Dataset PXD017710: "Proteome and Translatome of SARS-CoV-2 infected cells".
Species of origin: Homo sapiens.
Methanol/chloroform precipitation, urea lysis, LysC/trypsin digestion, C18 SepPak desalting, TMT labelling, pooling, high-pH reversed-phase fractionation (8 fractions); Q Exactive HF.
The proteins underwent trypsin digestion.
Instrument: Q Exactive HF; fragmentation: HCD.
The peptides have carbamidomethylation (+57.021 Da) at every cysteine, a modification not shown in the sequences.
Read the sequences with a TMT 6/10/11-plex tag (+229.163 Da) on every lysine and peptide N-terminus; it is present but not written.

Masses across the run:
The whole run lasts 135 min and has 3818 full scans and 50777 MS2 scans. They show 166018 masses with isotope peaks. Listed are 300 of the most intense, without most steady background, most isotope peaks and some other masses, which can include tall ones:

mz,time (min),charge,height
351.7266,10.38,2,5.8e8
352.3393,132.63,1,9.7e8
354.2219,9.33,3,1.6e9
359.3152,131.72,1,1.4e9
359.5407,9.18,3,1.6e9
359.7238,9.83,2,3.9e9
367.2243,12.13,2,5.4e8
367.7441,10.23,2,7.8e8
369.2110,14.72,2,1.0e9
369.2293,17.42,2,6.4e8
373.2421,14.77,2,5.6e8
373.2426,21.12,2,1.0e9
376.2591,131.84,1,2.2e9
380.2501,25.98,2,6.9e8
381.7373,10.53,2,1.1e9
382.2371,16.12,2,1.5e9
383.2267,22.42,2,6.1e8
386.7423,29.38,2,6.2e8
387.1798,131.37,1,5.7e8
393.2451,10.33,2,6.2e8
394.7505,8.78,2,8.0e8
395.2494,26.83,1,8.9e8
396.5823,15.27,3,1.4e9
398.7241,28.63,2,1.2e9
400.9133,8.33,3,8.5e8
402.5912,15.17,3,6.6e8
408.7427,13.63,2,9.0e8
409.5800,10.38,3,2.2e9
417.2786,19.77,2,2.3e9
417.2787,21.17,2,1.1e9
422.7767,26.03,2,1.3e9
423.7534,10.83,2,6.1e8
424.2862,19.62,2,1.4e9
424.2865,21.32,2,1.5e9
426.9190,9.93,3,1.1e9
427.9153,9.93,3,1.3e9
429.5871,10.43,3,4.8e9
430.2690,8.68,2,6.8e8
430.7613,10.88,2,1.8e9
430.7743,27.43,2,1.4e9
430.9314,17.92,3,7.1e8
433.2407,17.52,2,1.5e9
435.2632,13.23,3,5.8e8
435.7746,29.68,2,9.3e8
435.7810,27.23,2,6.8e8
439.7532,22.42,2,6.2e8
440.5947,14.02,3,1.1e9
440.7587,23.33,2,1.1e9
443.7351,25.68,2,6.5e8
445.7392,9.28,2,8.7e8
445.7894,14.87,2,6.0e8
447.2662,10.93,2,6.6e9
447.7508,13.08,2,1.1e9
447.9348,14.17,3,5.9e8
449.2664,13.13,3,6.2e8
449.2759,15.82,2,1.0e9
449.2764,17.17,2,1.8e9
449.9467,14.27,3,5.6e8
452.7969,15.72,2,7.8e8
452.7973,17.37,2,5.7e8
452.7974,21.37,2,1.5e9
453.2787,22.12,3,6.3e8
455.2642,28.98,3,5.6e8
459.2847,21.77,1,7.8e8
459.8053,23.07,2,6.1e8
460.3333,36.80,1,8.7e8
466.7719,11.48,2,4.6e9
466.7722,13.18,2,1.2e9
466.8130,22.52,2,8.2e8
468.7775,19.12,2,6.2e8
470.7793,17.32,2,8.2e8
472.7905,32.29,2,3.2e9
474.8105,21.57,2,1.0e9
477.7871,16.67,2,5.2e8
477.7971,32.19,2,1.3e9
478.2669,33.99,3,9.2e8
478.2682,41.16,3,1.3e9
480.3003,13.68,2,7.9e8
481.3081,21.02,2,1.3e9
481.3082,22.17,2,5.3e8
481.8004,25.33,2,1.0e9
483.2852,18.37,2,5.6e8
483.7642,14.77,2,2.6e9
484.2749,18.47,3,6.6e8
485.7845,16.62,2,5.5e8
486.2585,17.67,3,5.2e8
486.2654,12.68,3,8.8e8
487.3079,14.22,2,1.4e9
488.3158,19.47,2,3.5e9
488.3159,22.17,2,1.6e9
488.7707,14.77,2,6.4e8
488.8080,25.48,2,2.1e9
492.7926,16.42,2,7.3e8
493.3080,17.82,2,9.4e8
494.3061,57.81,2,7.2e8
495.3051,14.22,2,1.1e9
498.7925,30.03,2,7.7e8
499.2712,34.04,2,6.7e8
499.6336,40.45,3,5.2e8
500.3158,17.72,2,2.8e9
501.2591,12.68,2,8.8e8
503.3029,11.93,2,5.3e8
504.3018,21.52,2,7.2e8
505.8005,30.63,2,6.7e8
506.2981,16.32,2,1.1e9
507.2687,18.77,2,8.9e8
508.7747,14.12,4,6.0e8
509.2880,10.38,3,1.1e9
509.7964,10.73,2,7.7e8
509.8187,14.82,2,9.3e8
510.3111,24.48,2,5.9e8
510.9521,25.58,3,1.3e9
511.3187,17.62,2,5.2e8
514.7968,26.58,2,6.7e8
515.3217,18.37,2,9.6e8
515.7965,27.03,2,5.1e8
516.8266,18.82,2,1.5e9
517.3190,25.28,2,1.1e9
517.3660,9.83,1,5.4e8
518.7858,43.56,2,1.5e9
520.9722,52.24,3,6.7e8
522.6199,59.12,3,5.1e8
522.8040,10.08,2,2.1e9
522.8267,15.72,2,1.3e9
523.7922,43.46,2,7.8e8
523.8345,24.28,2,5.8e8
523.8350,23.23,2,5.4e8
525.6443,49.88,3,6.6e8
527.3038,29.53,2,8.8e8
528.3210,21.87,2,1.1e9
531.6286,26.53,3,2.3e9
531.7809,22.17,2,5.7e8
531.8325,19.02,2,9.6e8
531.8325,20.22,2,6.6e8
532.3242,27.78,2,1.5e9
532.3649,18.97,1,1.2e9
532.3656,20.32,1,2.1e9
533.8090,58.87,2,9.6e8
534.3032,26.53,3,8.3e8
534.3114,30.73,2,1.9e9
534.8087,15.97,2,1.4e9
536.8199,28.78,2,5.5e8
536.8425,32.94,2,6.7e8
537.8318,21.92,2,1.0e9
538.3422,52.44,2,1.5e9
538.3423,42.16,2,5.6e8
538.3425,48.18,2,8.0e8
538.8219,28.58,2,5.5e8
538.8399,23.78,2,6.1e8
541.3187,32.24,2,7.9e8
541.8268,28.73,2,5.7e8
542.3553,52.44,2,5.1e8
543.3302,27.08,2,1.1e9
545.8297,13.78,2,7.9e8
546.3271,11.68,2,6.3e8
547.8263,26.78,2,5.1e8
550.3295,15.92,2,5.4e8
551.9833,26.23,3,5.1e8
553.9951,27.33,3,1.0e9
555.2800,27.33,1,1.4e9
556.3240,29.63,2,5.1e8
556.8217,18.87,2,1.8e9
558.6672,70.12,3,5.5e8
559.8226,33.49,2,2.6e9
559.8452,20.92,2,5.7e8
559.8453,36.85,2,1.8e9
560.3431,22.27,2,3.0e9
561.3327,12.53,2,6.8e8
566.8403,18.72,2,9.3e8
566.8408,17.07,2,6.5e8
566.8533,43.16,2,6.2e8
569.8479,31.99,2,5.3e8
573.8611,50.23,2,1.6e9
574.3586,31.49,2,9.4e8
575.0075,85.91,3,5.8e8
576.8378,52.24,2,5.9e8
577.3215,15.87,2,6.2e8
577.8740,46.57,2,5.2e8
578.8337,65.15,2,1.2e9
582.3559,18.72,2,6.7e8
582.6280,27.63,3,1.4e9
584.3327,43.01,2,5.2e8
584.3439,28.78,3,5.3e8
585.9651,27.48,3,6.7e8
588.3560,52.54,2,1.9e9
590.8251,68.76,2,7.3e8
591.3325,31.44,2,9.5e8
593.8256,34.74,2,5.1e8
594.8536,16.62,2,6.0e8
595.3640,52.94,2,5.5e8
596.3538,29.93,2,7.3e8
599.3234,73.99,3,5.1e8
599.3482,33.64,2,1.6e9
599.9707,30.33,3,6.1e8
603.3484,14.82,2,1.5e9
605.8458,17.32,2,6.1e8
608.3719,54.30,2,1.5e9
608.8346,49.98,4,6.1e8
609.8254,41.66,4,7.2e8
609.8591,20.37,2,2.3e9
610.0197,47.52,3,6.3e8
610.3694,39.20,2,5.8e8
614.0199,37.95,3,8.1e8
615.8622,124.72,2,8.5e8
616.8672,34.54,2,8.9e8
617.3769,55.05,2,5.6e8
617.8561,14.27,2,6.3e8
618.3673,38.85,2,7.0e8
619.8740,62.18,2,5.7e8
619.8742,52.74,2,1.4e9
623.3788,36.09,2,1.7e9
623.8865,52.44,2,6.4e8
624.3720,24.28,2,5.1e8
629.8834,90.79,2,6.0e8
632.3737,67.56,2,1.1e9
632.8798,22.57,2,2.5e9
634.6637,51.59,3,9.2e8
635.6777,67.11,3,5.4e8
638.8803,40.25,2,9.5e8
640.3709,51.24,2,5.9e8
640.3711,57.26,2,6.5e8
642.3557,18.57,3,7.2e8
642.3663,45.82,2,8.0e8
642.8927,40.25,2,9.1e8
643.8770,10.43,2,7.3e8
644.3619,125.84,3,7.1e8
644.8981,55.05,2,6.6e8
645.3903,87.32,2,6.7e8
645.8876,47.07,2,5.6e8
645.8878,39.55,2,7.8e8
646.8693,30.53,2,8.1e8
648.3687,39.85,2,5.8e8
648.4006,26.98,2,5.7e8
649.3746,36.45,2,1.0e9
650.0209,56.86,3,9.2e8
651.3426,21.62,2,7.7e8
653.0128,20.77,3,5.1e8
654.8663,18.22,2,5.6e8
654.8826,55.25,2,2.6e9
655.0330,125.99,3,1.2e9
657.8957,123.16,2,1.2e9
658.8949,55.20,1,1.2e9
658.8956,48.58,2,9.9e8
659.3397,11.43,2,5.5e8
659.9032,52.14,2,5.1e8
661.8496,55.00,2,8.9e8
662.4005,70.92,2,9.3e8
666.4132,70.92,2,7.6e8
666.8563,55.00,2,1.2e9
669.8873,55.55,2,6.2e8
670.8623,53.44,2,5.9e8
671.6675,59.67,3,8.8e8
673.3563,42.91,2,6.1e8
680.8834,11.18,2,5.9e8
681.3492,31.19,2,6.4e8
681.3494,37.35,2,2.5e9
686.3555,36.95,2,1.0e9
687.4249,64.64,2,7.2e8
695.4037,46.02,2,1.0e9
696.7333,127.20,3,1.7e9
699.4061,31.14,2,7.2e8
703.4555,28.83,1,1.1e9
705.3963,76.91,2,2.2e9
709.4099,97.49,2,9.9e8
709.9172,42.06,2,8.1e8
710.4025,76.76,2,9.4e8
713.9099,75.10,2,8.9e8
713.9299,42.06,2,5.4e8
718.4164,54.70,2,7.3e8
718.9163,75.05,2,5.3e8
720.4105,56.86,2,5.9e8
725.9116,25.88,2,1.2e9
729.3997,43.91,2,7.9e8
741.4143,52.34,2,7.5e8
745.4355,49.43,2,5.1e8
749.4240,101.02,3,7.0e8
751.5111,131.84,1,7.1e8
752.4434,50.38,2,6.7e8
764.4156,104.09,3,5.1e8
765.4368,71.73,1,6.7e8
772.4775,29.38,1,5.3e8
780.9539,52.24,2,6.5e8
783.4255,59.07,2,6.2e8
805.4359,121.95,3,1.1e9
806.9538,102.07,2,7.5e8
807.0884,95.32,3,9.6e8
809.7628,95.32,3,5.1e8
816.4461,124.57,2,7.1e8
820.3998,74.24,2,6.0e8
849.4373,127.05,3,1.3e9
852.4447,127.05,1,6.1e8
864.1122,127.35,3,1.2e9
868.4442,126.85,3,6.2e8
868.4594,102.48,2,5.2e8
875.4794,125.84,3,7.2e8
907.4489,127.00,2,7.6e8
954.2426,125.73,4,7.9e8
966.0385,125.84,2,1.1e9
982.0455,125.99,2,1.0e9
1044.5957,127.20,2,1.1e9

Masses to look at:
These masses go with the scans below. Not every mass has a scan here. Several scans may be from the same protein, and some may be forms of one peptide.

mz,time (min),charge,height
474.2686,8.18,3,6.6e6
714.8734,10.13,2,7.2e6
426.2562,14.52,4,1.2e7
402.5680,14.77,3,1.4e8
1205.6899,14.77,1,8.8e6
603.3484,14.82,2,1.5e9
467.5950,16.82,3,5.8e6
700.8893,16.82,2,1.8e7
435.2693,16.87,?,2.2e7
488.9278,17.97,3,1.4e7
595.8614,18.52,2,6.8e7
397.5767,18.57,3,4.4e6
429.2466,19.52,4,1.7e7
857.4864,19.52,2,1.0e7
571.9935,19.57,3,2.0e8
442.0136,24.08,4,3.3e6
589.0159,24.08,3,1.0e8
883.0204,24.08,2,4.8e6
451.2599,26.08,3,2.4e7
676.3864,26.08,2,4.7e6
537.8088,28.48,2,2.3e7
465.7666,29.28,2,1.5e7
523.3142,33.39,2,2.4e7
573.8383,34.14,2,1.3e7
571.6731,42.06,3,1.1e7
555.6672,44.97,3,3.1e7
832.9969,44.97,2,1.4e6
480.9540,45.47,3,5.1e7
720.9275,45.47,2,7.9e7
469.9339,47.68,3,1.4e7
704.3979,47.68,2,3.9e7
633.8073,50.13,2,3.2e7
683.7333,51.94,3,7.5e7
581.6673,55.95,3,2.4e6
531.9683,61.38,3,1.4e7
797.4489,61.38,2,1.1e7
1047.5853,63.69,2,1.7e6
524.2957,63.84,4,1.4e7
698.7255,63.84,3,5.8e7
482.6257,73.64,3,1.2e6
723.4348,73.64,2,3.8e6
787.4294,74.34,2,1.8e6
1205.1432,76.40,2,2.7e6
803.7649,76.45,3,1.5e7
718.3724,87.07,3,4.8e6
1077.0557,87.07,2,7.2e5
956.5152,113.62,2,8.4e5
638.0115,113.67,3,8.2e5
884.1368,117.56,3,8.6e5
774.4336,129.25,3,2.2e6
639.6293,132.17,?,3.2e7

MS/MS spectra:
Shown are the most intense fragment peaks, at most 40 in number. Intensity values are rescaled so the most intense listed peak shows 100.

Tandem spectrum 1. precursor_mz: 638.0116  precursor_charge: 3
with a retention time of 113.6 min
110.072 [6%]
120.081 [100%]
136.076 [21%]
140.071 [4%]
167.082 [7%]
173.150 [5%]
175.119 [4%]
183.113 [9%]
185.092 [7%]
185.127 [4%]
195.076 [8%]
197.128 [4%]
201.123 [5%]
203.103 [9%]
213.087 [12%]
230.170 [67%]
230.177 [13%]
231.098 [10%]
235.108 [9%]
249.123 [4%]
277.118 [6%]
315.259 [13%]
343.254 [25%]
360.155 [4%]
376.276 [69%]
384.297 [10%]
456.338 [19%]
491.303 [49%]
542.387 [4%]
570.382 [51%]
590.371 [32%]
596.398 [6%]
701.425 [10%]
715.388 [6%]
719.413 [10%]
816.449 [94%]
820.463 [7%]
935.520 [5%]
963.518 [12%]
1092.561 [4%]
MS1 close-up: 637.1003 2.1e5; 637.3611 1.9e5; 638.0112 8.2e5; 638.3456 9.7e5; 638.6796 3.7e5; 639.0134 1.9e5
Sequence: ILNMDFETEVDK - 0.99
What each peak is:
120.081,imm F
203.103,int(ET-CO)
213.087,int(ET-H2O)
230.170,intact tag
231.098,int(ET)
249.123,int(FE-CO)
277.118,int(FE)
315.259,a1
343.254,b1
376.276,y1
456.338,b2
491.303,y2
542.387,a3
570.382,b3
590.371,y3
701.425,b4
719.413,y4
816.449,b5
820.463,y5
935.520,a6
963.518,b6
1092.561,b7

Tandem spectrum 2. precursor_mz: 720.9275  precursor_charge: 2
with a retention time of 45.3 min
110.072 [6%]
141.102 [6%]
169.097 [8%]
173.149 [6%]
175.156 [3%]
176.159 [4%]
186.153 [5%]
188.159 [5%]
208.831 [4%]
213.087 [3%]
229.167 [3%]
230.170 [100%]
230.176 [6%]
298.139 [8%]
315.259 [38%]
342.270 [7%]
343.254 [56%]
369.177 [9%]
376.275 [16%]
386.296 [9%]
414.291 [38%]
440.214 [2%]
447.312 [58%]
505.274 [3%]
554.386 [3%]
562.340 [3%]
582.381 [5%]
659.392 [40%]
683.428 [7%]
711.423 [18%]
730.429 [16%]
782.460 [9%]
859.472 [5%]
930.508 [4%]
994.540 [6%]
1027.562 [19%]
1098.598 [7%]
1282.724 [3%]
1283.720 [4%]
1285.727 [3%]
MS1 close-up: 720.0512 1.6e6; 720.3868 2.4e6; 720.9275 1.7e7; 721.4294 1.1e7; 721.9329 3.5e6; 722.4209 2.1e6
Sequence: IAPAEAPDAK - 0.99
What each peak is:
141.102,int(AP-CO)
169.097,int(AP)
213.087,int(PD)
230.170,intact tag
298.139,int(PAE)
315.259,a1
343.254,b1
369.177,int(APAE)
376.275,y1
386.296,a2
414.291,b2
447.312,y2
505.274,y8-H2O++
554.386,a4
562.340,y3
582.381,b4
659.392,y4
683.428,a5
711.423,b5
730.429,y5
782.460,b6
859.472,y6
930.508,y7
994.540,b8
1027.562,y8
1098.598,y9

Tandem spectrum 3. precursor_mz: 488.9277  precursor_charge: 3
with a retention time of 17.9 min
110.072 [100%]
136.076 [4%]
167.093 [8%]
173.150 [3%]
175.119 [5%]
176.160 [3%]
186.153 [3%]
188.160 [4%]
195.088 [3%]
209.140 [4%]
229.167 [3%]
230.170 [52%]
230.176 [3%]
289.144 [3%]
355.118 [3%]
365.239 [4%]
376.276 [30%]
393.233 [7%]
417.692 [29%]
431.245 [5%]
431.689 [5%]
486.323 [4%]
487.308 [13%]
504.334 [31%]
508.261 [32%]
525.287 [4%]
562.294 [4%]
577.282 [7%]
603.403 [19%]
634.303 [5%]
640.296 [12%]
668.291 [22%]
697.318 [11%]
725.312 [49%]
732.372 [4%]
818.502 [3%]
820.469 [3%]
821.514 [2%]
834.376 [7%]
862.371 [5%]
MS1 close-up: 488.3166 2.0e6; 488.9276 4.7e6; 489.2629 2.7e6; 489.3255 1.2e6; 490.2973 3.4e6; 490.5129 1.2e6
Sequence: YDCGHVQK - 0.99
What each peak is:
110.072,imm H
136.076,imm Y
167.093,int(GH-CO)
195.088,int(GH)
230.170,intact tag
355.118,int(CGH)
365.239,a1
376.276,y1
393.233,b1
431.689,b5++
486.323,y2-H2O
487.308,y2-NH3
504.334,y2
508.261,b2
603.403,y3
640.296,a3
668.291,b3
697.318,a4
725.312,b4
834.376,a5
862.371,b5

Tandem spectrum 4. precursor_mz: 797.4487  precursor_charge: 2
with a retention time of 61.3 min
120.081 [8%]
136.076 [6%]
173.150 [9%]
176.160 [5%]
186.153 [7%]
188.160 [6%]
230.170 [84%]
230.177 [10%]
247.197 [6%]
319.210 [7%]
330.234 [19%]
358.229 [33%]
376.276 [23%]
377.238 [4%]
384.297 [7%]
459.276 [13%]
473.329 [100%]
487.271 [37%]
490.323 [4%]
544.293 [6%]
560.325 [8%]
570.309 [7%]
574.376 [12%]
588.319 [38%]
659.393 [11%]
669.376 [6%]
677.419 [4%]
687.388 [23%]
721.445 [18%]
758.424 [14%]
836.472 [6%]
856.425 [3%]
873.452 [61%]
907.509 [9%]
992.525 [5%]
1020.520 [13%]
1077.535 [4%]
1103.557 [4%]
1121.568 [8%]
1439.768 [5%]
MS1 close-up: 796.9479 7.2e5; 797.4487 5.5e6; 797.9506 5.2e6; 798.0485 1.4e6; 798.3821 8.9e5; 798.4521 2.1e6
Sequence: QETVADFTPK - 0.99
What each peak is:
120.081,imm F
230.170,intact tag
330.234,a1
358.229,b1
376.276,y1
459.276,a2
473.329,y2
487.271,b2
560.325,a3
570.309,b3-H2O
574.376,y3
588.319,b3
659.393,a4
669.376,b4-H2O
687.388,b4
721.445,y4
758.424,b5
836.472,y5
856.425,b6-NH3
873.452,b6
907.509,y6
992.525,a7
1020.520,b7
1103.557,b8-H2O
1121.568,b8

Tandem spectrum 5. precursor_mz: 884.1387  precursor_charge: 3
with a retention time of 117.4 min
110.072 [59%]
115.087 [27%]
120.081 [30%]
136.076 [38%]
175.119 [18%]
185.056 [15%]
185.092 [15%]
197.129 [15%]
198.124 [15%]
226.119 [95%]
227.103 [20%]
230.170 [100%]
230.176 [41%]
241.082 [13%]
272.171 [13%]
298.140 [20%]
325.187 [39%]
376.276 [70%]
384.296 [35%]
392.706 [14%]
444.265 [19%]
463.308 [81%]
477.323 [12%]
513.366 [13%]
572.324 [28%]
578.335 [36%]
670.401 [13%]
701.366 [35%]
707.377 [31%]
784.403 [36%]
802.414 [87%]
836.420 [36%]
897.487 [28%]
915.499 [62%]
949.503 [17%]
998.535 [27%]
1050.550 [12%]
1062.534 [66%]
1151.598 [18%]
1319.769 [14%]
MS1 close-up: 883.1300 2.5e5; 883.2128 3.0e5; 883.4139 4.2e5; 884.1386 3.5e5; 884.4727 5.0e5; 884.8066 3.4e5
Sequence: DVQETLM[Oxidation]PQVLTTLEEDSK - 0.99
What each peak is:
198.124,int(PQ-CO)
226.119,int(PQ)
230.170,intact tag
325.187,int(PQV)
376.276,y1
444.265,b2
463.308,y2
572.324,b3
578.335,y3
701.366,b4
707.377,y4
784.403,b5-H2O
802.414,b5
836.420,y5
897.487,b6-H2O
915.499,b6
949.503,y6
998.535,b7-CH4SO
1050.550,y7
1062.534,b7
1151.598,y8

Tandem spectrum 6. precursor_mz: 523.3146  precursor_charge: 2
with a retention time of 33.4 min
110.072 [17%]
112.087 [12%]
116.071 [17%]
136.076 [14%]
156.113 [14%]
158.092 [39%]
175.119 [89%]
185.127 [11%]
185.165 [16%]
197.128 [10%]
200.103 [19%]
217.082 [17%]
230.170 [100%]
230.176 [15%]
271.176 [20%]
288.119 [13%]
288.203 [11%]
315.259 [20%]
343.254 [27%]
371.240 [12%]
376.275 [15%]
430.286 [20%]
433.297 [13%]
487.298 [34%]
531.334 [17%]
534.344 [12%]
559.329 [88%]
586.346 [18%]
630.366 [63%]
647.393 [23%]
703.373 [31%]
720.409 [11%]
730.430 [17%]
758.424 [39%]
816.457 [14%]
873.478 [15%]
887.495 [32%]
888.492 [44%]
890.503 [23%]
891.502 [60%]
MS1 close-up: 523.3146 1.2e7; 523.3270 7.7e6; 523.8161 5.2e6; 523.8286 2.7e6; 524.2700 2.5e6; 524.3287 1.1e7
Sequence: LSEAQLR - 0.99
What each peak is:
112.087,imm R-NH3
158.092,y1-NH3
175.119,y1
200.103,int(AQ)
217.082,int(SE)
230.170,intact tag
271.176,y2-NH3
288.119,int(SEA)
288.203,y2
315.259,a1
343.254,b1
430.286,b2
487.298,y4
531.334,a3
559.329,b3
630.366,b4
703.373,y6
730.430,a5
758.424,b5

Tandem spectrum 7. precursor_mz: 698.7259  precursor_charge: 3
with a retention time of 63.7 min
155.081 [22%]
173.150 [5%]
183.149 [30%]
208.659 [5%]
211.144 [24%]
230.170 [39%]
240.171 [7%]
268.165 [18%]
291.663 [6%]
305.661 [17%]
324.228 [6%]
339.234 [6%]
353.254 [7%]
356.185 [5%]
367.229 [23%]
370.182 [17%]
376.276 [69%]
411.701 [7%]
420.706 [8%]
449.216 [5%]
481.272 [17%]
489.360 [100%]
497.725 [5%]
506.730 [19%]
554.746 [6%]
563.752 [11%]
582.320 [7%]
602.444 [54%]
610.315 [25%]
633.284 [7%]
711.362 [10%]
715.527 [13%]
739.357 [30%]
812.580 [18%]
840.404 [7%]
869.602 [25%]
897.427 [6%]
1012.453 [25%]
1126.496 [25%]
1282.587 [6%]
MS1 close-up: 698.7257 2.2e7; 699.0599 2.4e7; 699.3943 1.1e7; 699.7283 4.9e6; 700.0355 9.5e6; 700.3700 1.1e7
Sequence: HNEETGDNVGPLIIK - 0.99
What each peak is:
155.081,int(GP)
183.149,int(PL-CO)
211.144,int(PL)
230.170,intact tag
268.165,int(GPL)
305.661,b3++
324.228,int(PLI)
339.234,a1
367.229,b1
370.182,b4++
376.276,y1
411.701,b5-H2O++
420.706,b5++
449.216,b6++
481.272,b2
489.360,y2
497.725,b7-H2O++
506.730,b7++
554.746,b8-H2O++
563.752,b8++
582.320,a3
602.444,y3
610.315,b3
633.284,b10-NH3++
711.362,a4
715.527,y4
739.357,b4
812.580,y5
840.404,b5
869.602,y6
897.427,b6
1012.453,b7
1126.496,b8
1282.587,b10

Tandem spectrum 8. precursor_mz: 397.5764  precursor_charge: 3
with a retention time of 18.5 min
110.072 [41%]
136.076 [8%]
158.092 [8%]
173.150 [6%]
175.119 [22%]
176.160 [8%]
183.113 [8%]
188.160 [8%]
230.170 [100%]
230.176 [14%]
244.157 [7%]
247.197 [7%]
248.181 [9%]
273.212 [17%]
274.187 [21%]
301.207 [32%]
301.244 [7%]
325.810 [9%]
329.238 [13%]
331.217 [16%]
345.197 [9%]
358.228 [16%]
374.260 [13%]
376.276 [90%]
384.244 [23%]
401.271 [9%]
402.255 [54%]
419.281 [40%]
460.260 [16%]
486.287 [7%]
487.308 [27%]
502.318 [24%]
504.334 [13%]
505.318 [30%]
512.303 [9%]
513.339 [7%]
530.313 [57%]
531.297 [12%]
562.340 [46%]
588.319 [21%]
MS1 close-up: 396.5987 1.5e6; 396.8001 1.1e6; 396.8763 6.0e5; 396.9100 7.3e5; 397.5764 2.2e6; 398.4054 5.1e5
Sequence: ATQVGEK - 0.99
What each peak is:
230.170,intact tag
244.157,y2-H2O++
273.212,a1
301.207,b1
374.260,a2
376.276,y1
384.244,b2-H2O
402.255,b2
487.308,y2-H2O
502.318,a3
505.318,y2
512.303,b3-H2O
530.313,b3
562.340,y3

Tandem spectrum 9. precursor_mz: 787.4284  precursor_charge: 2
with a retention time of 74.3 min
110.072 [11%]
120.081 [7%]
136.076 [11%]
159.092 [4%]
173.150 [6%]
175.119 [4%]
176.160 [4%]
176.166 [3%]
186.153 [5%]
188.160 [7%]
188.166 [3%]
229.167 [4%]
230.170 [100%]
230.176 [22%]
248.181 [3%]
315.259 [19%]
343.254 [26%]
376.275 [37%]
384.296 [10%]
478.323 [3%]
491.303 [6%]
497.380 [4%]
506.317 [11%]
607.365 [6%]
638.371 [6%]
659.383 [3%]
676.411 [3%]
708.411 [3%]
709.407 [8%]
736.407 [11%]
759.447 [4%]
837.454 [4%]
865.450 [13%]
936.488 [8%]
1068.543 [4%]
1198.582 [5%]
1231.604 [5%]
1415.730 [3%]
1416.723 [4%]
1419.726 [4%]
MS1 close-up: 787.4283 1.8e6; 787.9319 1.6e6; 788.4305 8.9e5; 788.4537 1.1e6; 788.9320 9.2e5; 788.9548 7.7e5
Sequence: LYTEEAFDK - 0.99
What each peak is:
120.081,imm F
136.076,imm Y
230.170,intact tag
315.259,a1
343.254,b1
376.275,y1
478.323,a2
491.303,y2
506.317,b2
607.365,b3
638.371,y3
708.411,a4
709.407,y4
736.407,b4
837.454,a5
865.450,b5
936.488,b6
1068.543,y7
1198.582,b8
1231.604,y8

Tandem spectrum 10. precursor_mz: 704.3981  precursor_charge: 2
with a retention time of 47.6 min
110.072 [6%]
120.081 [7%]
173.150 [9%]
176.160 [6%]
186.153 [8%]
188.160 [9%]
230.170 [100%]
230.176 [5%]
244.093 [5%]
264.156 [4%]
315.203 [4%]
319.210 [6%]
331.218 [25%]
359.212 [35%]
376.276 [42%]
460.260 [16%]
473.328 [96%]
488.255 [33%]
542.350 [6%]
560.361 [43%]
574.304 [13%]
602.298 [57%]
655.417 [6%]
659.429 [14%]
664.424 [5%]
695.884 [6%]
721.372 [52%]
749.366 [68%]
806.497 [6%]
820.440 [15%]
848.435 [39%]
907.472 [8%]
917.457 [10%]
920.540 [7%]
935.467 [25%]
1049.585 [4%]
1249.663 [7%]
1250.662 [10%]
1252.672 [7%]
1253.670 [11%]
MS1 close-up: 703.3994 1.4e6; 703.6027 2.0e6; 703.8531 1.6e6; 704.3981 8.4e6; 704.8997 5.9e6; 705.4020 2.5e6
Sequence: EENFVSPK - 0.99
What each peak is:
120.081,imm F
230.170,intact tag
244.093,int(EN)
331.218,a1
359.212,b1
376.276,y1
460.260,a2
473.328,y2
488.255,b2
542.350,y3-H2O
560.361,y3
574.304,a3
602.298,b3
659.429,y4
695.884,precursor-NH3++
721.372,a4
749.366,b4
806.497,y5
820.440,a5
848.435,b5
907.472,a6
917.457,b6-H2O
920.540,y6
935.467,b6
1049.585,y7

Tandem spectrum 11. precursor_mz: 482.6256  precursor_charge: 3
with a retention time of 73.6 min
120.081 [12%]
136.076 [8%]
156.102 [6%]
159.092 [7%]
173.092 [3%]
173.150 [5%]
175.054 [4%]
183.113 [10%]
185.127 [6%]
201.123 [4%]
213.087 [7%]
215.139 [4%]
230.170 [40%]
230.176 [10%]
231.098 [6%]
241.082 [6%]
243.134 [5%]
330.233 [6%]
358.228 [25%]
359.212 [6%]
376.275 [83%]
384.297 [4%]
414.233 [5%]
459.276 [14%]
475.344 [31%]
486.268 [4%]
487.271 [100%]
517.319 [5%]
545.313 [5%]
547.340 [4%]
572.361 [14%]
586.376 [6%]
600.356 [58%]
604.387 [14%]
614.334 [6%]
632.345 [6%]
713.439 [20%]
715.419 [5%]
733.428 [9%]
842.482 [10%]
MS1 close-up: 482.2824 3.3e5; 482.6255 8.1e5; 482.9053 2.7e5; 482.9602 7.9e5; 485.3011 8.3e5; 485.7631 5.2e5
Sequence: QELLEEVK - 0.99
What each peak is:
215.139,int(EL-CO)
230.170,intact tag
243.134,int(EL)
330.233,a1
358.228,b1
376.275,y1
459.276,a2
475.344,y2
487.271,b2
572.361,a3
586.376,y3-H2O
600.356,b3
604.387,y3
713.439,b4
715.419,y4-H2O
733.428,y4
842.482,b5

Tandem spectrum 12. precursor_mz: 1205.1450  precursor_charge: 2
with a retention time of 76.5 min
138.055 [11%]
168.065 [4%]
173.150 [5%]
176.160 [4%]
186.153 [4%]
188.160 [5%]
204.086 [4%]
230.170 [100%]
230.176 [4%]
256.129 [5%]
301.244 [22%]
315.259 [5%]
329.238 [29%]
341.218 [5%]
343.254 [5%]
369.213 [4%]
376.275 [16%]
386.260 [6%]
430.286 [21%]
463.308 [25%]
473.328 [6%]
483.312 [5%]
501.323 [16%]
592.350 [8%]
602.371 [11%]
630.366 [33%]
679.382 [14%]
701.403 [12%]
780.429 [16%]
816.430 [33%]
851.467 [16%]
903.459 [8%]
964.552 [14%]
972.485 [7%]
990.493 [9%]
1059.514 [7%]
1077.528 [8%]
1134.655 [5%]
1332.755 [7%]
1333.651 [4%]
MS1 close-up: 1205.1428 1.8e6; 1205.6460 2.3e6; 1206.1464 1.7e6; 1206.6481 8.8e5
Sequence: VTAEADSSSPTGILATSESK - 0.99
What each peak is:
230.170,intact tag
256.129,int(PTG)
301.244,a1
329.238,b1
369.213,int(PTGI)
376.275,y1
430.286,b2
463.308,y2
473.328,a3
483.312,b3-H2O
501.323,b3
592.350,y3
602.371,a4
630.366,b4
679.382,y4
701.403,b5
780.429,y5
816.430,b6
851.467,y6
903.459,b7
964.552,y7
972.485,b8-H2O
990.493,b8
1059.514,b9-H2O
1077.528,b9
1134.655,y9
1332.755,y11

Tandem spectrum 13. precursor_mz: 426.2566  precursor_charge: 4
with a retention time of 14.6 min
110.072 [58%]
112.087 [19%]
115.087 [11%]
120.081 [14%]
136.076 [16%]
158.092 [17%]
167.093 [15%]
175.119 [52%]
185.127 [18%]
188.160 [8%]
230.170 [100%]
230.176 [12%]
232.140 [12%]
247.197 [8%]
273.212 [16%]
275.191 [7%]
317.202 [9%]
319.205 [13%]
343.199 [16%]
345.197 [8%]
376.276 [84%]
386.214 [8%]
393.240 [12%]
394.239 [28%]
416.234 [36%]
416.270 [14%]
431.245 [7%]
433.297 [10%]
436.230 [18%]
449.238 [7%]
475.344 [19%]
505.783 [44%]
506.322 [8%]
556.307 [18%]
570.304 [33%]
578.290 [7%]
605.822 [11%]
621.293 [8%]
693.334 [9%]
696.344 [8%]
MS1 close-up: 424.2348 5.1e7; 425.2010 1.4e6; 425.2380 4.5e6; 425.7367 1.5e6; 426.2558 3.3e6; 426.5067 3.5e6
Sequence: IRQERDEAVK - 0.90
What each peak is:
112.087,imm R-NH3
230.170,intact tag
343.199,b6+++
376.276,y1
386.214,b7+++
475.344,y2
505.783,b6-NH3++
570.304,b7-NH3++
605.822,b8-NH3++

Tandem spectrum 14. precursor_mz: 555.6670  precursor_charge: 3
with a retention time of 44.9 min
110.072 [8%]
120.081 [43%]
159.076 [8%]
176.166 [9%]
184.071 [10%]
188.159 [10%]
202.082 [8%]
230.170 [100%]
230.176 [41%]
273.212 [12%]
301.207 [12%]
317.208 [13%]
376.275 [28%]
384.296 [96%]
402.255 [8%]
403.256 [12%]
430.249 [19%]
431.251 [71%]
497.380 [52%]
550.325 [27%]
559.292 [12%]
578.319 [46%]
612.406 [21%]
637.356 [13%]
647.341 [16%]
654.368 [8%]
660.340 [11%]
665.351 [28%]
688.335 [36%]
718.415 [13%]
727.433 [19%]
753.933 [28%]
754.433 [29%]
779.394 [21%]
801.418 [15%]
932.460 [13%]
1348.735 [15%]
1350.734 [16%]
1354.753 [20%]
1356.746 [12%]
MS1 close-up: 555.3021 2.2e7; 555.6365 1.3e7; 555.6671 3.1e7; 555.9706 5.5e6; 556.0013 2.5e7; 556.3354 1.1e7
Sequence: AEEEIMKK - 0.99
What each peak is:
230.170,intact tag
273.212,a1
301.207,b1
376.275,y1
402.255,a2
430.249,b2
559.292,b3
660.340,a4
688.335,b4
801.418,b5
932.460,b6

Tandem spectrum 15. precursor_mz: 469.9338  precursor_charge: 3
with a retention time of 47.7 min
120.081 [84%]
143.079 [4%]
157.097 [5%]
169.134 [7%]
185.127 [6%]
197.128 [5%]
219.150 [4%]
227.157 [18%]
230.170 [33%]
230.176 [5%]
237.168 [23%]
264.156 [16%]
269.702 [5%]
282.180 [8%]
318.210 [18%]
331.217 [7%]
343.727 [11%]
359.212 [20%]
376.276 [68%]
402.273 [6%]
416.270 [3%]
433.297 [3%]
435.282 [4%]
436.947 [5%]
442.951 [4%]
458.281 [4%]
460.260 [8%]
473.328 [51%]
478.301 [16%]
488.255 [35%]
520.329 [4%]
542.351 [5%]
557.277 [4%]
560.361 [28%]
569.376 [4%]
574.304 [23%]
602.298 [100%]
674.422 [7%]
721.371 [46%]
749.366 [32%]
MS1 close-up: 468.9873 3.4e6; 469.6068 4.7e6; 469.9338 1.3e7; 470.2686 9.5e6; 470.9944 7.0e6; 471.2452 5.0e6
Same neutral mass as scan 10, at another charge and at about the same time. The peaks in common include scan 10's b1, b2, b3, b4, y1, y2 and y3.
Sequence: EENFVSPK - 0.99
What each peak is:
120.081,imm F
230.170,intact tag
237.168,y2++
331.217,a1
359.212,b1
376.276,y1
460.260,a2
473.328,y2
488.255,b2
542.351,y3-H2O
560.361,y3
574.304,a3
602.298,b3
721.371,a4
749.366,b4

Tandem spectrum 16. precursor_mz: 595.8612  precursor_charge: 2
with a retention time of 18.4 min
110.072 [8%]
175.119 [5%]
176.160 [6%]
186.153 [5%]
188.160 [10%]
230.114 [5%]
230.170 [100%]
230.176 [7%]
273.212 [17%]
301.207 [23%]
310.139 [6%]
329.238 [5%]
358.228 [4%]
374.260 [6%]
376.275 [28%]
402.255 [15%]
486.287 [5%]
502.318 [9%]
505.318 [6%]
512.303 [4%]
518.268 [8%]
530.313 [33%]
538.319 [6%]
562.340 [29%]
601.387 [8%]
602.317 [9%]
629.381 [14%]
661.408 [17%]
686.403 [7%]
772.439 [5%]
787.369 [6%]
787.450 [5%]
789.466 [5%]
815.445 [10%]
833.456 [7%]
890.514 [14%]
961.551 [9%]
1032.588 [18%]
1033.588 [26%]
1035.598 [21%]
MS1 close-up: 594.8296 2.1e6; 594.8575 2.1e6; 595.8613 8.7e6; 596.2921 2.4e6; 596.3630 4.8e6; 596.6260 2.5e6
The same neutral mass as scan 8, in a different charge state and at about the same time. The peaks in common include that scan's b1, b2, b3, y1, y2 and y3.
Sequence: ATQVGEK - 0.99
What each peak is:
230.114,int(TQ)
230.170,intact tag
273.212,a1
301.207,b1
374.260,a2
376.275,y1
402.255,b2
502.318,a3
505.318,y2
512.303,b3-H2O
530.313,b3
562.340,y3
601.387,a4
629.381,b4
661.408,y4
686.403,b5
772.439,y5-NH3
787.450,a6
789.466,y5
815.445,b6
890.514,y6

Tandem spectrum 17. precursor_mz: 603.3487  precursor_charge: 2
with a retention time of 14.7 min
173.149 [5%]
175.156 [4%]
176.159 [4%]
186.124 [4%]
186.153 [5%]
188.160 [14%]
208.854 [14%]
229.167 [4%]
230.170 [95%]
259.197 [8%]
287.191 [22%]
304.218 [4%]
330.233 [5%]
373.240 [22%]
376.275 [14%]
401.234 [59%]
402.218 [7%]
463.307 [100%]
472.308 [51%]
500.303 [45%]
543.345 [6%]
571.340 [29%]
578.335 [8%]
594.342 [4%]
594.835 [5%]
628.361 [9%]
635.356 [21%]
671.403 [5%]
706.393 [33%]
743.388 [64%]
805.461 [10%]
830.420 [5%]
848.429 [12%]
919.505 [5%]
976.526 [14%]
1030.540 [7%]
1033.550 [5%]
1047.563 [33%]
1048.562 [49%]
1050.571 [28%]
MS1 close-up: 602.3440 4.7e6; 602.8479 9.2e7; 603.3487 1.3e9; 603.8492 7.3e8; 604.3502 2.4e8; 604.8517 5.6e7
Sequence: GNVAGDSK - 0.99
What each peak is:
230.170,intact tag
259.197,a1
287.191,b1
373.240,a2
376.275,y1
401.234,b2
463.307,y2
472.308,a3
500.303,b3
543.345,a4
571.340,b4
578.335,y3
594.342,precursor-H2O++
594.835,precursor-NH3++
628.361,b5
635.356,y4
706.393,y5
743.388,b6
805.461,y6
830.420,b7
919.505,y7

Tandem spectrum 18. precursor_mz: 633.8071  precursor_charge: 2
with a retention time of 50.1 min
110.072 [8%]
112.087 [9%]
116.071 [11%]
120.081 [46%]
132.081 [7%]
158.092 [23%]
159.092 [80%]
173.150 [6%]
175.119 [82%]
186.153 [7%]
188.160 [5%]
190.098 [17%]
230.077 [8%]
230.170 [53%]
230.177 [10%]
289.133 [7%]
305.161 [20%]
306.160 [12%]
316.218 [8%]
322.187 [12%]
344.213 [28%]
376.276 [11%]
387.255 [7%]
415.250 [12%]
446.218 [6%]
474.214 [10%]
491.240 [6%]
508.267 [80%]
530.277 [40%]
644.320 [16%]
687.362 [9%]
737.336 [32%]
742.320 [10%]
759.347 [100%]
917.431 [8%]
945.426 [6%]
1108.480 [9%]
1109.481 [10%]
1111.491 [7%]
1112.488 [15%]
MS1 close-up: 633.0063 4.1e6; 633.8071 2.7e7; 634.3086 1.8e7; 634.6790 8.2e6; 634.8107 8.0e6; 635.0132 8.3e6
Sequence: NADNDWFR - 0.99
What each peak is:
112.087,imm R-NH3
120.081,imm F
158.092,y1-NH3
159.092,imm W
175.119,y1
230.077,int(DN)
230.170,intact tag
305.161,y2-NH3
316.218,a1
322.187,y2
344.213,b1
387.255,a2
415.250,b2
491.240,y3-NH3
508.267,y3
530.277,b3
644.320,b4
737.336,y5
742.320,b5-NH3
759.347,b5
917.431,a6
945.426,b6

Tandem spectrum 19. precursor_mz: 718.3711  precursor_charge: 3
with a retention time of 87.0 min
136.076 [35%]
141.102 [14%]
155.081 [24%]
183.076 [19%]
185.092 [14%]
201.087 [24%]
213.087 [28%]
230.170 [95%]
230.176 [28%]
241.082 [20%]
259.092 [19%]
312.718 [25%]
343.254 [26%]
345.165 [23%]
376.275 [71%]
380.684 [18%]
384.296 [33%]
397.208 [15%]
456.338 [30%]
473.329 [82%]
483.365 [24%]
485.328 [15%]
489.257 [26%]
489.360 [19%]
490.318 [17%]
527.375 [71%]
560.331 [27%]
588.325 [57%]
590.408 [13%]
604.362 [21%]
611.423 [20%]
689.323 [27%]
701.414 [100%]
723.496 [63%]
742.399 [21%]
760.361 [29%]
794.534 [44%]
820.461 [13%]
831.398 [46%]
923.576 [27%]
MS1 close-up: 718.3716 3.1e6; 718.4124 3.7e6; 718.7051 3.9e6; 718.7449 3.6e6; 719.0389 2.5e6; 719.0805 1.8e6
Sequence: CGNQAAIM[Oxidation]ELDDTLK - 0.99
What each peak is:
230.170,intact tag
376.275,y1
489.360,y2
590.408,y3
689.323,b4
760.361,b5
820.461,y5
831.398,b6

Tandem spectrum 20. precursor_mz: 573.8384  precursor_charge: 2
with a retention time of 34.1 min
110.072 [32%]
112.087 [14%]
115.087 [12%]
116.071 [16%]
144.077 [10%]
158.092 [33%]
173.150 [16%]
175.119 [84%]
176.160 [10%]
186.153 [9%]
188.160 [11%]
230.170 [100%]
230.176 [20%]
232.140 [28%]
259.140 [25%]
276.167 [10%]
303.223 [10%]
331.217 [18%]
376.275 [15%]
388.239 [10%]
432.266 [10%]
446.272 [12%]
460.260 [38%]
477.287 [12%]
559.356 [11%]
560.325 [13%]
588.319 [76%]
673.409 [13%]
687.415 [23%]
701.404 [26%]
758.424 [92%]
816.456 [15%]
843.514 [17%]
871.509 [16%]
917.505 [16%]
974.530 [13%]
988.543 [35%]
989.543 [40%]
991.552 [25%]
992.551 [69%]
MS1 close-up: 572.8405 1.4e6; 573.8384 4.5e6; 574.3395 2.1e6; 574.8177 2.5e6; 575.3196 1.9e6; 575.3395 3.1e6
Sequence: TEQLGLTR - 0.99
What each peak is:
112.087,imm R-NH3
158.092,y1-NH3
175.119,y1
230.170,intact tag
259.140,y2-NH3
276.167,y2
303.223,a1
331.217,b1
432.266,a2
446.272,y4
460.260,b2
559.356,y5
560.325,a3
588.319,b3
673.409,a4
687.415,y6
701.404,b4
758.424,b5
816.456,y7
843.514,a6
871.509,b6

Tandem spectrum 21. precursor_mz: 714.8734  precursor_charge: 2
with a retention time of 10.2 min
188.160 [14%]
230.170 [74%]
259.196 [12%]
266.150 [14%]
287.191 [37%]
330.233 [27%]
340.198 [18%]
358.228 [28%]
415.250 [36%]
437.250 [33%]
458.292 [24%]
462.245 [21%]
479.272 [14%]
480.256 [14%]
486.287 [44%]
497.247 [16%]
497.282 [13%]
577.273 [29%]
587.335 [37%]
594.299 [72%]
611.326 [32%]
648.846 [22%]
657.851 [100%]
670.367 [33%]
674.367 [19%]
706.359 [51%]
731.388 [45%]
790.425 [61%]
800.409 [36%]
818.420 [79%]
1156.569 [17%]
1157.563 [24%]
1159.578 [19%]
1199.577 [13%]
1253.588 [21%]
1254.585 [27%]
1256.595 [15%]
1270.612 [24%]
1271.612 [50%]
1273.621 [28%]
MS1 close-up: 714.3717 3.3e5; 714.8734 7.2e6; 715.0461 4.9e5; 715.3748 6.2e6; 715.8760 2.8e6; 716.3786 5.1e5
Sequence: GAGATSGSPPAGRN - 0.99
What each peak is:
230.170,intact tag
259.196,a1
266.150,int(PPA)
287.191,b1
330.233,a2
358.228,b2
415.250,b3
458.292,a4
479.272,int(PPAGR)
486.287,b4
497.247,y5-NH3
587.335,b5
594.299,y6-NH3
611.326,y6
648.846,b13++
674.367,b6
706.359,precursor-NH3++
731.388,b7
790.425,a8
800.409,b8-H2O
818.420,b8

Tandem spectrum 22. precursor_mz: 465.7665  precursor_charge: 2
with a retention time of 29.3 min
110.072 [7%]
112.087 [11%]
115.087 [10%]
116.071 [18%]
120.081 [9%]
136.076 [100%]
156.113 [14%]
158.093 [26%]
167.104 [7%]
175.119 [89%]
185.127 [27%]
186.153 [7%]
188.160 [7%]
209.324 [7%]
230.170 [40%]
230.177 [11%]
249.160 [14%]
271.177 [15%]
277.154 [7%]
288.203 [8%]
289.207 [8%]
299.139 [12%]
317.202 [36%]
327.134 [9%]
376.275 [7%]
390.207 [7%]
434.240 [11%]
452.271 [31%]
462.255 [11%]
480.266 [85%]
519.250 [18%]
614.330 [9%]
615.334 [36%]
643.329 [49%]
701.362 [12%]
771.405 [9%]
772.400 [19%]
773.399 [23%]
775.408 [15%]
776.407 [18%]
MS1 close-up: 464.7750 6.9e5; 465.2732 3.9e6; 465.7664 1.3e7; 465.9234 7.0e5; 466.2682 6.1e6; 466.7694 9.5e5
Sequence: no peptide assigned

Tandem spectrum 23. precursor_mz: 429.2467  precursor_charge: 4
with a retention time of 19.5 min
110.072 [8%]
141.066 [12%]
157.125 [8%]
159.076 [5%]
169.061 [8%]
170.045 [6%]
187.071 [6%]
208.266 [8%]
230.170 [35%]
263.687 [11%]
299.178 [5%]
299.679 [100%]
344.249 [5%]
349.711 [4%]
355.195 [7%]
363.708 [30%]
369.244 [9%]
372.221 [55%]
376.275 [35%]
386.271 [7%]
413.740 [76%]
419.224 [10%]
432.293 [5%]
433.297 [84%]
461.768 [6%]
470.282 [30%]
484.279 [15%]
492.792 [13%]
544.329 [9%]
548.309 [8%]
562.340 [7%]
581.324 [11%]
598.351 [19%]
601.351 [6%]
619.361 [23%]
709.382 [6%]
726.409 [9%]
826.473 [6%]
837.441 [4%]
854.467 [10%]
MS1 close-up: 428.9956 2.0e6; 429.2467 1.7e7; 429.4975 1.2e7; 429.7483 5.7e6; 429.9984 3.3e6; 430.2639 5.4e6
Sequence: RPDQQLQGEGK - 0.99
What each peak is:
159.076,int(GE-CO)
169.061,int(GE-H2O)
187.071,int(GE)
230.170,intact tag
299.679,b3++
355.195,b4-NH3++
363.708,b4++
376.275,y1
386.271,b1
419.224,b5-NH3++
433.297,y2
484.279,b6++
544.329,y3-H2O
548.309,b7++
562.340,y3
581.324,b3-NH3
598.351,b3
601.351,y4-H2O
619.361,y4
709.382,b4-NH3
726.409,b4
826.473,a5
837.441,b5-NH3
854.467,b5

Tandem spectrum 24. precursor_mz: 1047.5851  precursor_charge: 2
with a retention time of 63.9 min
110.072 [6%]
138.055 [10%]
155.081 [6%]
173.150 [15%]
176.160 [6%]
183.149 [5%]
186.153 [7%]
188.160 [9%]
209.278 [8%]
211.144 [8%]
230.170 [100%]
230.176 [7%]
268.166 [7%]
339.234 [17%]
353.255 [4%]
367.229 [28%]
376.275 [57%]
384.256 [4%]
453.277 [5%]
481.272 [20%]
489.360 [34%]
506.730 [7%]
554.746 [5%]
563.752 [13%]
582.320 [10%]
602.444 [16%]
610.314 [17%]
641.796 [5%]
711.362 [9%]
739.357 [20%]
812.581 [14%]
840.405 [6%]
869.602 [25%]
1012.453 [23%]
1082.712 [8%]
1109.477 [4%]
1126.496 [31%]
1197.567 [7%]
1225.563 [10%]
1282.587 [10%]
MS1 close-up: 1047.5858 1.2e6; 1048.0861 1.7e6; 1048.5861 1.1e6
Same neutral mass as scan 7, in a different charge state and at about the same time. Recurring here: scan 7's b8, b8++, b10, y1, y2, y3, y5 and y6.
Sequence: HNEETGDNVGPLIIK - 0.99
What each peak is:
110.072,imm H
155.081,int(GP)
183.149,int(PL-CO)
211.144,int(PL)
230.170,intact tag
268.166,int(GPL)
339.234,a1
367.229,b1
376.275,y1
453.277,a2
481.272,b2
489.360,y2
506.730,b7++
554.746,b8-H2O++
563.752,b8++
582.320,a3
602.444,y3
610.314,b3
641.796,b10++
711.362,a4
739.357,b4
812.581,y5
840.405,b5
869.602,y6
1012.453,b7
1082.712,y8
1109.477,b8-NH3
1126.496,b8
1197.567,a9
1225.563,b9
1282.587,b10

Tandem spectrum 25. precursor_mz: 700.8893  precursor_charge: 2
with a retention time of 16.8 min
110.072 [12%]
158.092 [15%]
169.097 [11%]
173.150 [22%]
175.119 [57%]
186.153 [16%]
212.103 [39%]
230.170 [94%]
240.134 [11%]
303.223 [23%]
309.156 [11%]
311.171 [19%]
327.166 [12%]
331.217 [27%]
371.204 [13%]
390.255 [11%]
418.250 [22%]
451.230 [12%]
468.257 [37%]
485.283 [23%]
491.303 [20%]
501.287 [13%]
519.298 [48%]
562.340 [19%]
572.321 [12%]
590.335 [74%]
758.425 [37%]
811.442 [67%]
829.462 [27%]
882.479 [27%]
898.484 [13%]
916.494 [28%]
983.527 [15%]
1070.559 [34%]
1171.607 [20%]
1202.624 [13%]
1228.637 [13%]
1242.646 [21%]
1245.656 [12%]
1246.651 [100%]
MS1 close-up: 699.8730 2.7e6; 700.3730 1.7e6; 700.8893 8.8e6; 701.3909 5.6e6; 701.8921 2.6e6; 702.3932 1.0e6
Sequence: TSTAPAASPNVR - 0.99
What each peak is:
158.092,y1-NH3
169.097,int(AP)
175.119,y1
212.103,int(PN)
230.170,intact tag
240.134,int(APA)
303.223,a1
311.171,int(PNV)
327.166,int(PAAS)
331.217,b1
371.204,y3-NH3
390.255,a2
418.250,b2
468.257,y4-NH3
485.283,y4
491.303,a3
501.287,b3-H2O
519.298,b3
562.340,a4
572.321,y5
590.335,b4
758.425,b6
811.442,y8
829.462,b7
882.479,y9
898.484,b8-H2O
916.494,b8
983.527,y10
1070.559,y11

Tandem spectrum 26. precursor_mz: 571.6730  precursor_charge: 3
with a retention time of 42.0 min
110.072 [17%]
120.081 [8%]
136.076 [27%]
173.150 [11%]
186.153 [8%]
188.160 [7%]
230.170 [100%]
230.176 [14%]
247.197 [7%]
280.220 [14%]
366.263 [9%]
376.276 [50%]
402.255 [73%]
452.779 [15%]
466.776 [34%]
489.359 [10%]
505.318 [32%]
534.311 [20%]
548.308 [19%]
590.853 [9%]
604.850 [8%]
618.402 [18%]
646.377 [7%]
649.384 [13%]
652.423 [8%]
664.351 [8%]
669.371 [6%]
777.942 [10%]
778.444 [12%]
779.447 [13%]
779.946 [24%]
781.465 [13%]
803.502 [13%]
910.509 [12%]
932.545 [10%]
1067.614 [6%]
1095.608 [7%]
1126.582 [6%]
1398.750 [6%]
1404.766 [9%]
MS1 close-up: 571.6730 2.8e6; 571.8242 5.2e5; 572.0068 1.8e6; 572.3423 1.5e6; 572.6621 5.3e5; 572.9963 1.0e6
Sequence: KTDEYLEK - 0.99
What each peak is:
136.076,imm Y
230.170,intact tag
376.276,y1
402.255,b3++
466.776,b4++
505.318,y2
548.308,b5++
604.850,b6++
618.402,y3
669.371,b7++
781.465,y4
803.502,b3
910.509,y5
932.545,b4
1067.614,a5
1095.608,b5
1126.582,y7

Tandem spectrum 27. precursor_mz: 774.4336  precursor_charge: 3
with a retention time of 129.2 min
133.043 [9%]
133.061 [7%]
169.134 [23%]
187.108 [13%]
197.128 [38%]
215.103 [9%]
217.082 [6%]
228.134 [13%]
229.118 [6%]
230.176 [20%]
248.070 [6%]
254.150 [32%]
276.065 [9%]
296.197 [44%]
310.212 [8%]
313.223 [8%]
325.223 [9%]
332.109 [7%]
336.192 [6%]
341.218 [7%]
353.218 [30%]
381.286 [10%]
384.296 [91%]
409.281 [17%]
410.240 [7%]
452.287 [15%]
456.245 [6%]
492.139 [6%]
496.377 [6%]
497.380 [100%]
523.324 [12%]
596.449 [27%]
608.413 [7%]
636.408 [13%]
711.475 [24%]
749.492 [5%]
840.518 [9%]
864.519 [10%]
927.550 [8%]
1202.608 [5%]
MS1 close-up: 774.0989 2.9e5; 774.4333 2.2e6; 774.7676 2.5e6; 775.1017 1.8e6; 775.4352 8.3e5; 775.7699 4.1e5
Sequence: unassigned

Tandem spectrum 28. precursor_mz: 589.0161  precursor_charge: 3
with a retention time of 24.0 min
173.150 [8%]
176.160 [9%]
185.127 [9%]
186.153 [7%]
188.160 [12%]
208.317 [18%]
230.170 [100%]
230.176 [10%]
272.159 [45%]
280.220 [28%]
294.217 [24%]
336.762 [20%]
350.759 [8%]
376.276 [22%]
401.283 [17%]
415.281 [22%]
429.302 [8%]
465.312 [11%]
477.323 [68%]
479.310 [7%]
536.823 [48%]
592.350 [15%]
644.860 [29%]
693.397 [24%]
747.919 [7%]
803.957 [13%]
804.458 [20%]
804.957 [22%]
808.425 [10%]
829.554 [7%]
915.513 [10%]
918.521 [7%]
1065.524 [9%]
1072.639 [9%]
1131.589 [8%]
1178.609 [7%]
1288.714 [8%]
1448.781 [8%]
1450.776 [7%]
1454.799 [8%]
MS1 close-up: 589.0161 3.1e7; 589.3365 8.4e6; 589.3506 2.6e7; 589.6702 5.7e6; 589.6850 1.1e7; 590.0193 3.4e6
Sequence: KIEQDTDTK - 0.99
What each peak is:
230.170,intact tag
294.217,b1++
350.759,b2++
376.276,y1
415.281,b3++
477.323,y2
479.310,b4++
536.823,b5++
592.350,y3
644.860,b7++
693.397,y4
808.425,y5
829.554,b3
1065.524,y7
1072.639,b5
1178.609,y8
1288.714,b7

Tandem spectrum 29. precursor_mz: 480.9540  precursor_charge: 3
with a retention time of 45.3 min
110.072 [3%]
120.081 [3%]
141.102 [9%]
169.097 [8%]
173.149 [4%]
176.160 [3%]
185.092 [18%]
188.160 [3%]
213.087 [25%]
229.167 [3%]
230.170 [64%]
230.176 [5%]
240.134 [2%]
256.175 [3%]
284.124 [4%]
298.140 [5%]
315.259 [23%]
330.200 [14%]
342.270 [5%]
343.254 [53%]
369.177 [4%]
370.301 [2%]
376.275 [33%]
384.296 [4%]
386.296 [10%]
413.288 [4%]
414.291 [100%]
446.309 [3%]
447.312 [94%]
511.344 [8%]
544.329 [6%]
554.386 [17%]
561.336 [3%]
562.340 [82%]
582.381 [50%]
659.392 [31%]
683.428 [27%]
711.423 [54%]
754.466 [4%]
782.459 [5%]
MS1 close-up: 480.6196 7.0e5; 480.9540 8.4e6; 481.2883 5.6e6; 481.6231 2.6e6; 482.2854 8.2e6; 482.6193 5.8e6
The same neutral mass as scan 2, in a different charge state and at about the same time. Shared peaks include scan 2's b2, b4, b5, b6, y1, y2, y3 and y4.
Sequence: IAPAEAPDAK - 0.99
What each peak is:
141.102,int(AP-CO)
169.097,int(AP)
185.092,int(PD-CO)
213.087,int(PD)
230.170,intact tag
240.134,int(APA)
284.124,int(APD)
298.140,int(PAE)
315.259,a1
330.200,y4++
343.254,b1
369.177,int(APAE)
376.275,y1
386.296,a2
414.291,b2
447.312,y2
511.344,b3
544.329,y3-H2O
554.386,a4
562.340,y3
582.381,b4
659.392,y4
683.428,a5
711.423,b5
754.466,a6
782.459,b6

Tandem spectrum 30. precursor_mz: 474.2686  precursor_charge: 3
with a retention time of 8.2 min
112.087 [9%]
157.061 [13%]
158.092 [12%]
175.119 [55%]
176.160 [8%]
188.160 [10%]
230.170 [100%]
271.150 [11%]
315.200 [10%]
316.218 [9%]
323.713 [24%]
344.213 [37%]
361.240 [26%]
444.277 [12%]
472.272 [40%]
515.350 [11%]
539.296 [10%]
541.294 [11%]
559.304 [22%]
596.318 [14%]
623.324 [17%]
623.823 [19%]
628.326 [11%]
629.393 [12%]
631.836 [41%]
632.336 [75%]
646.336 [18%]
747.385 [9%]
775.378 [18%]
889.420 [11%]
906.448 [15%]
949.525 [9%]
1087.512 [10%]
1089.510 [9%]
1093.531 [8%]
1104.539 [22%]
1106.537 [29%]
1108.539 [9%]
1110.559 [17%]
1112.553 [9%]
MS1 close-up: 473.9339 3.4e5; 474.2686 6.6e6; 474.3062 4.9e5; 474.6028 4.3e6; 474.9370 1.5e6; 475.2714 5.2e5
Sequence: NQSSENKR - 0.99
What each peak is:
112.087,imm R-NH3
158.092,y1-NH3
175.119,y1
230.170,intact tag
315.200,y3-NH3++
316.218,a1
323.713,y3++
344.213,b1
444.277,a2
472.272,b2
515.350,y2-NH3
539.296,y7++
541.294,b3-H2O
559.304,b3
628.326,b4-H2O
629.393,y3-NH3
646.336,b4
747.385,a5
775.378,b5
889.420,b6
949.525,y6

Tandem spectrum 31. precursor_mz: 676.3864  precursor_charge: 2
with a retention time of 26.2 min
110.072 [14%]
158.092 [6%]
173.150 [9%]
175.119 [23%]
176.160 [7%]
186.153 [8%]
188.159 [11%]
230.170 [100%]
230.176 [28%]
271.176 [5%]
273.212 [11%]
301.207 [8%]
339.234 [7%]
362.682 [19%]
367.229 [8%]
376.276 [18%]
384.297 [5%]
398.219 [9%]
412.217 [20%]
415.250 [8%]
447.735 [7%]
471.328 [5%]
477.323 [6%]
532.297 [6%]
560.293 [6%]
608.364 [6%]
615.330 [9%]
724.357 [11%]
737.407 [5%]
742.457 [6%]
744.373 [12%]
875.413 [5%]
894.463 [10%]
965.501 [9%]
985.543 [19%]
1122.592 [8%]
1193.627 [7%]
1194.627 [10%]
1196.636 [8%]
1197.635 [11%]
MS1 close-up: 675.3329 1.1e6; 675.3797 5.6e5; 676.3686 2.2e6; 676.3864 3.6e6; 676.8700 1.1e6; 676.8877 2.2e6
Sequence: HGGENVAAVLR - 0.99
What each peak is:
110.072,imm H
158.092,y1-NH3
175.119,y1
230.170,intact tag
271.176,y2-NH3
339.234,a1
362.682,b5++
367.229,b1
412.217,b6++
447.735,b7++
724.357,b5
742.457,y7
894.463,b7
965.501,b8
985.543,y10
Probably co-isolated: ANAEEMTK, 2+, precursor 676.37. Ions: y1 376.276, b2 415.250, y2 477.323, y3 608.364, b4 615.330, y4 737.407, b5 744.373, b6 875.413

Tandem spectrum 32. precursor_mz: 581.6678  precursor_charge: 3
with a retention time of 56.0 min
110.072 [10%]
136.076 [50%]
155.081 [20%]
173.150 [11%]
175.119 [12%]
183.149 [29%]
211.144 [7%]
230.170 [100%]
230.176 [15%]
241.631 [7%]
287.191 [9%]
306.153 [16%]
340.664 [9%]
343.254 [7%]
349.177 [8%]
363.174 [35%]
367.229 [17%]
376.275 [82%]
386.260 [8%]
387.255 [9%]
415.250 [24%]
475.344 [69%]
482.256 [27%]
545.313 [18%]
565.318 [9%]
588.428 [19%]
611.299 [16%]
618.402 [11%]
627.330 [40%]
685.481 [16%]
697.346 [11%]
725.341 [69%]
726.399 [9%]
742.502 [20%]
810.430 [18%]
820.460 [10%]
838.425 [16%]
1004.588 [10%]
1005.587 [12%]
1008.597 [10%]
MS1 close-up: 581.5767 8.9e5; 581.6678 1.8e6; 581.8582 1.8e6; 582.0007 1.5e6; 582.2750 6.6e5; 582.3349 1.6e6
Sequence: HDENLYGPIVK - 0.99
What each peak is:
110.072,imm H
136.076,imm Y
155.081,int(GP)
183.149,int(PI-CO)
211.144,int(PI)
230.170,intact tag
241.631,b2++
306.153,b3++
363.174,b4++
367.229,b1
376.275,y1
475.344,y2
482.256,b2
588.428,y3
611.299,b3
685.481,y4
697.346,a4
725.341,b4
742.502,y5
810.430,a5
838.425,b5

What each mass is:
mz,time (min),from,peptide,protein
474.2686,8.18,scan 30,NQSSENKR,ABHD16A
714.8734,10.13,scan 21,GAGATSGSPPAGRN,MGMT
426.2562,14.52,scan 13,IRQERDEAVK,SHTN1
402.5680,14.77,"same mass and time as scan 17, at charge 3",GNVAGDSK,EEF1A1 (or a close relative)
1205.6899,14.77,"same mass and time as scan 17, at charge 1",GNVAGDSK,EEF1A1 (or a close relative)
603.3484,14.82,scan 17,GNVAGDSK,EEF1A1 (or a close relative)
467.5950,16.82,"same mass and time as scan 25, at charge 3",TSTAPAASPNVR,PC
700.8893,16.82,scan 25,TSTAPAASPNVR,PC
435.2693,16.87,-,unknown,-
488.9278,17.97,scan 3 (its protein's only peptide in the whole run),YDCGHVQK,MRPS12 (rests on one peptide)
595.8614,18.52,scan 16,ATQVGEK,VASP
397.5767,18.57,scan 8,ATQVGEK,VASP
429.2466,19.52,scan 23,RPDQQLQGEGK,SERBP1
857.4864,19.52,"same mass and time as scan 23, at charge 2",RPDQQLQGEGK,SERBP1
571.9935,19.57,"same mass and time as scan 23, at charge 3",RPDQQLQGEGK,SERBP1
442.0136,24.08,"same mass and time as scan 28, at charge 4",KIEQDTDTK,IGF2BP3
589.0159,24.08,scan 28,KIEQDTDTK,IGF2BP3
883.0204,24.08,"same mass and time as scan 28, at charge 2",KIEQDTDTK,IGF2BP3
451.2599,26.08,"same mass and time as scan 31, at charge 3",HGGENVAAVLR,ILVBL
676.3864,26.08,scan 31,HGGENVAAVLR,ILVBL
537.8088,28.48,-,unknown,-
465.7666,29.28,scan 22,unknown,-
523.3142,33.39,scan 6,LSEAQLR,SMPD4 (or a close relative)
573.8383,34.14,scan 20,TEQLGLTR,WDR12
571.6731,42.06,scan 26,KTDEYLEK,SMPD4
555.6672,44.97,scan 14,AEEEIMKK,IGF2BP3
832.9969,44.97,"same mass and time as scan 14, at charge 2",AEEEIMKK,IGF2BP3
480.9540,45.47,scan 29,IAPAEAPDAK,IGF2BP3
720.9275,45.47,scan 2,IAPAEAPDAK,IGF2BP3
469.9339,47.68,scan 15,EENFVSPK,IGF2BP3
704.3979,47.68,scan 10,EENFVSPK,IGF2BP3
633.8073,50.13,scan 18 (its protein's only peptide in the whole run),NADNDWFR,UFC1 (rests on one peptide)
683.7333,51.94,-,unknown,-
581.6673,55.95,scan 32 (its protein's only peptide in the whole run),HDENLYGPIVK,POGLUT2 (rests on one peptide)
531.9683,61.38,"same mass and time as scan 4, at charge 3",QETVADFTPK,PRPF40A
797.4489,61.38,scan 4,QETVADFTPK,PRPF40A
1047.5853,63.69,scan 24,HNEETGDNVGPLIIK,CISD1
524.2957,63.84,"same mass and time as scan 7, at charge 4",HNEETGDNVGPLIIK,CISD1
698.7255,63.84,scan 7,HNEETGDNVGPLIIK,CISD1
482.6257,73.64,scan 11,QELLEEVK,VASP
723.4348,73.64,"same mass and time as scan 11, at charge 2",QELLEEVK,VASP
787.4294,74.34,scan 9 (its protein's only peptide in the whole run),LYTEEAFDK,DHX35 (rests on one peptide)
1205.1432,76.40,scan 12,VTAEADSSSPTGILATSESK,SHTN1
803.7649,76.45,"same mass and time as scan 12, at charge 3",VTAEADSSSPTGILATSESK,SHTN1
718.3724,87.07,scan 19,CGNQAAIM[Oxidation]ELDDTLK,PPP2CA (or a close relative)
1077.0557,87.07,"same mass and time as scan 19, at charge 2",CGNQAAIM[Oxidation]ELDDTLK,PPP2CA (or a close relative)
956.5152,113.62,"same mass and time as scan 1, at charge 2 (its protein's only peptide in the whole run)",ILNMDFETEVDK,DDX47 (rests on one peptide)
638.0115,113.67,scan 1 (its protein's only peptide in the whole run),ILNMDFETEVDK,DDX47 (rests on one peptide)
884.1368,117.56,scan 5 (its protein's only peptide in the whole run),DVQETLM[Oxidation]PQVLTTLEEDSK,DNAAF5 (rests on one peptide)
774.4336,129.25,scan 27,unknown,-
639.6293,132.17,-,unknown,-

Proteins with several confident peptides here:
- Scans 2, 10, 14, 15, 28 and 29: 4 peptides of Insulin-like growth factor 2 mRNA-binding protein 3 (IGF2BP3, O00425). These scans cover residues 301-309, 339-346, 441-450 and 476-483 of its 579 residues.
- Scans 6 and 26: 2 peptides of Sphingomyelin phosphodiesterase 4 (SMPD4, Q9NXE4). These scans cover residues 653-660 and 671-677 of its 866 residues. 1 of the peptides could also come from a close relative.
- Scans 8, 11 and 16: 2 peptides of Vasodilator-stimulated phosphoprotein (VASP, P50552). These scans cover residues 277-283 and 349-356 of its 380 residues.
- Scans 12 and 13: 2 peptides of Shootin-1 (SHTN1, A0MZ66). These scans cover residues 41-50 and 486-505 of its 631 residues.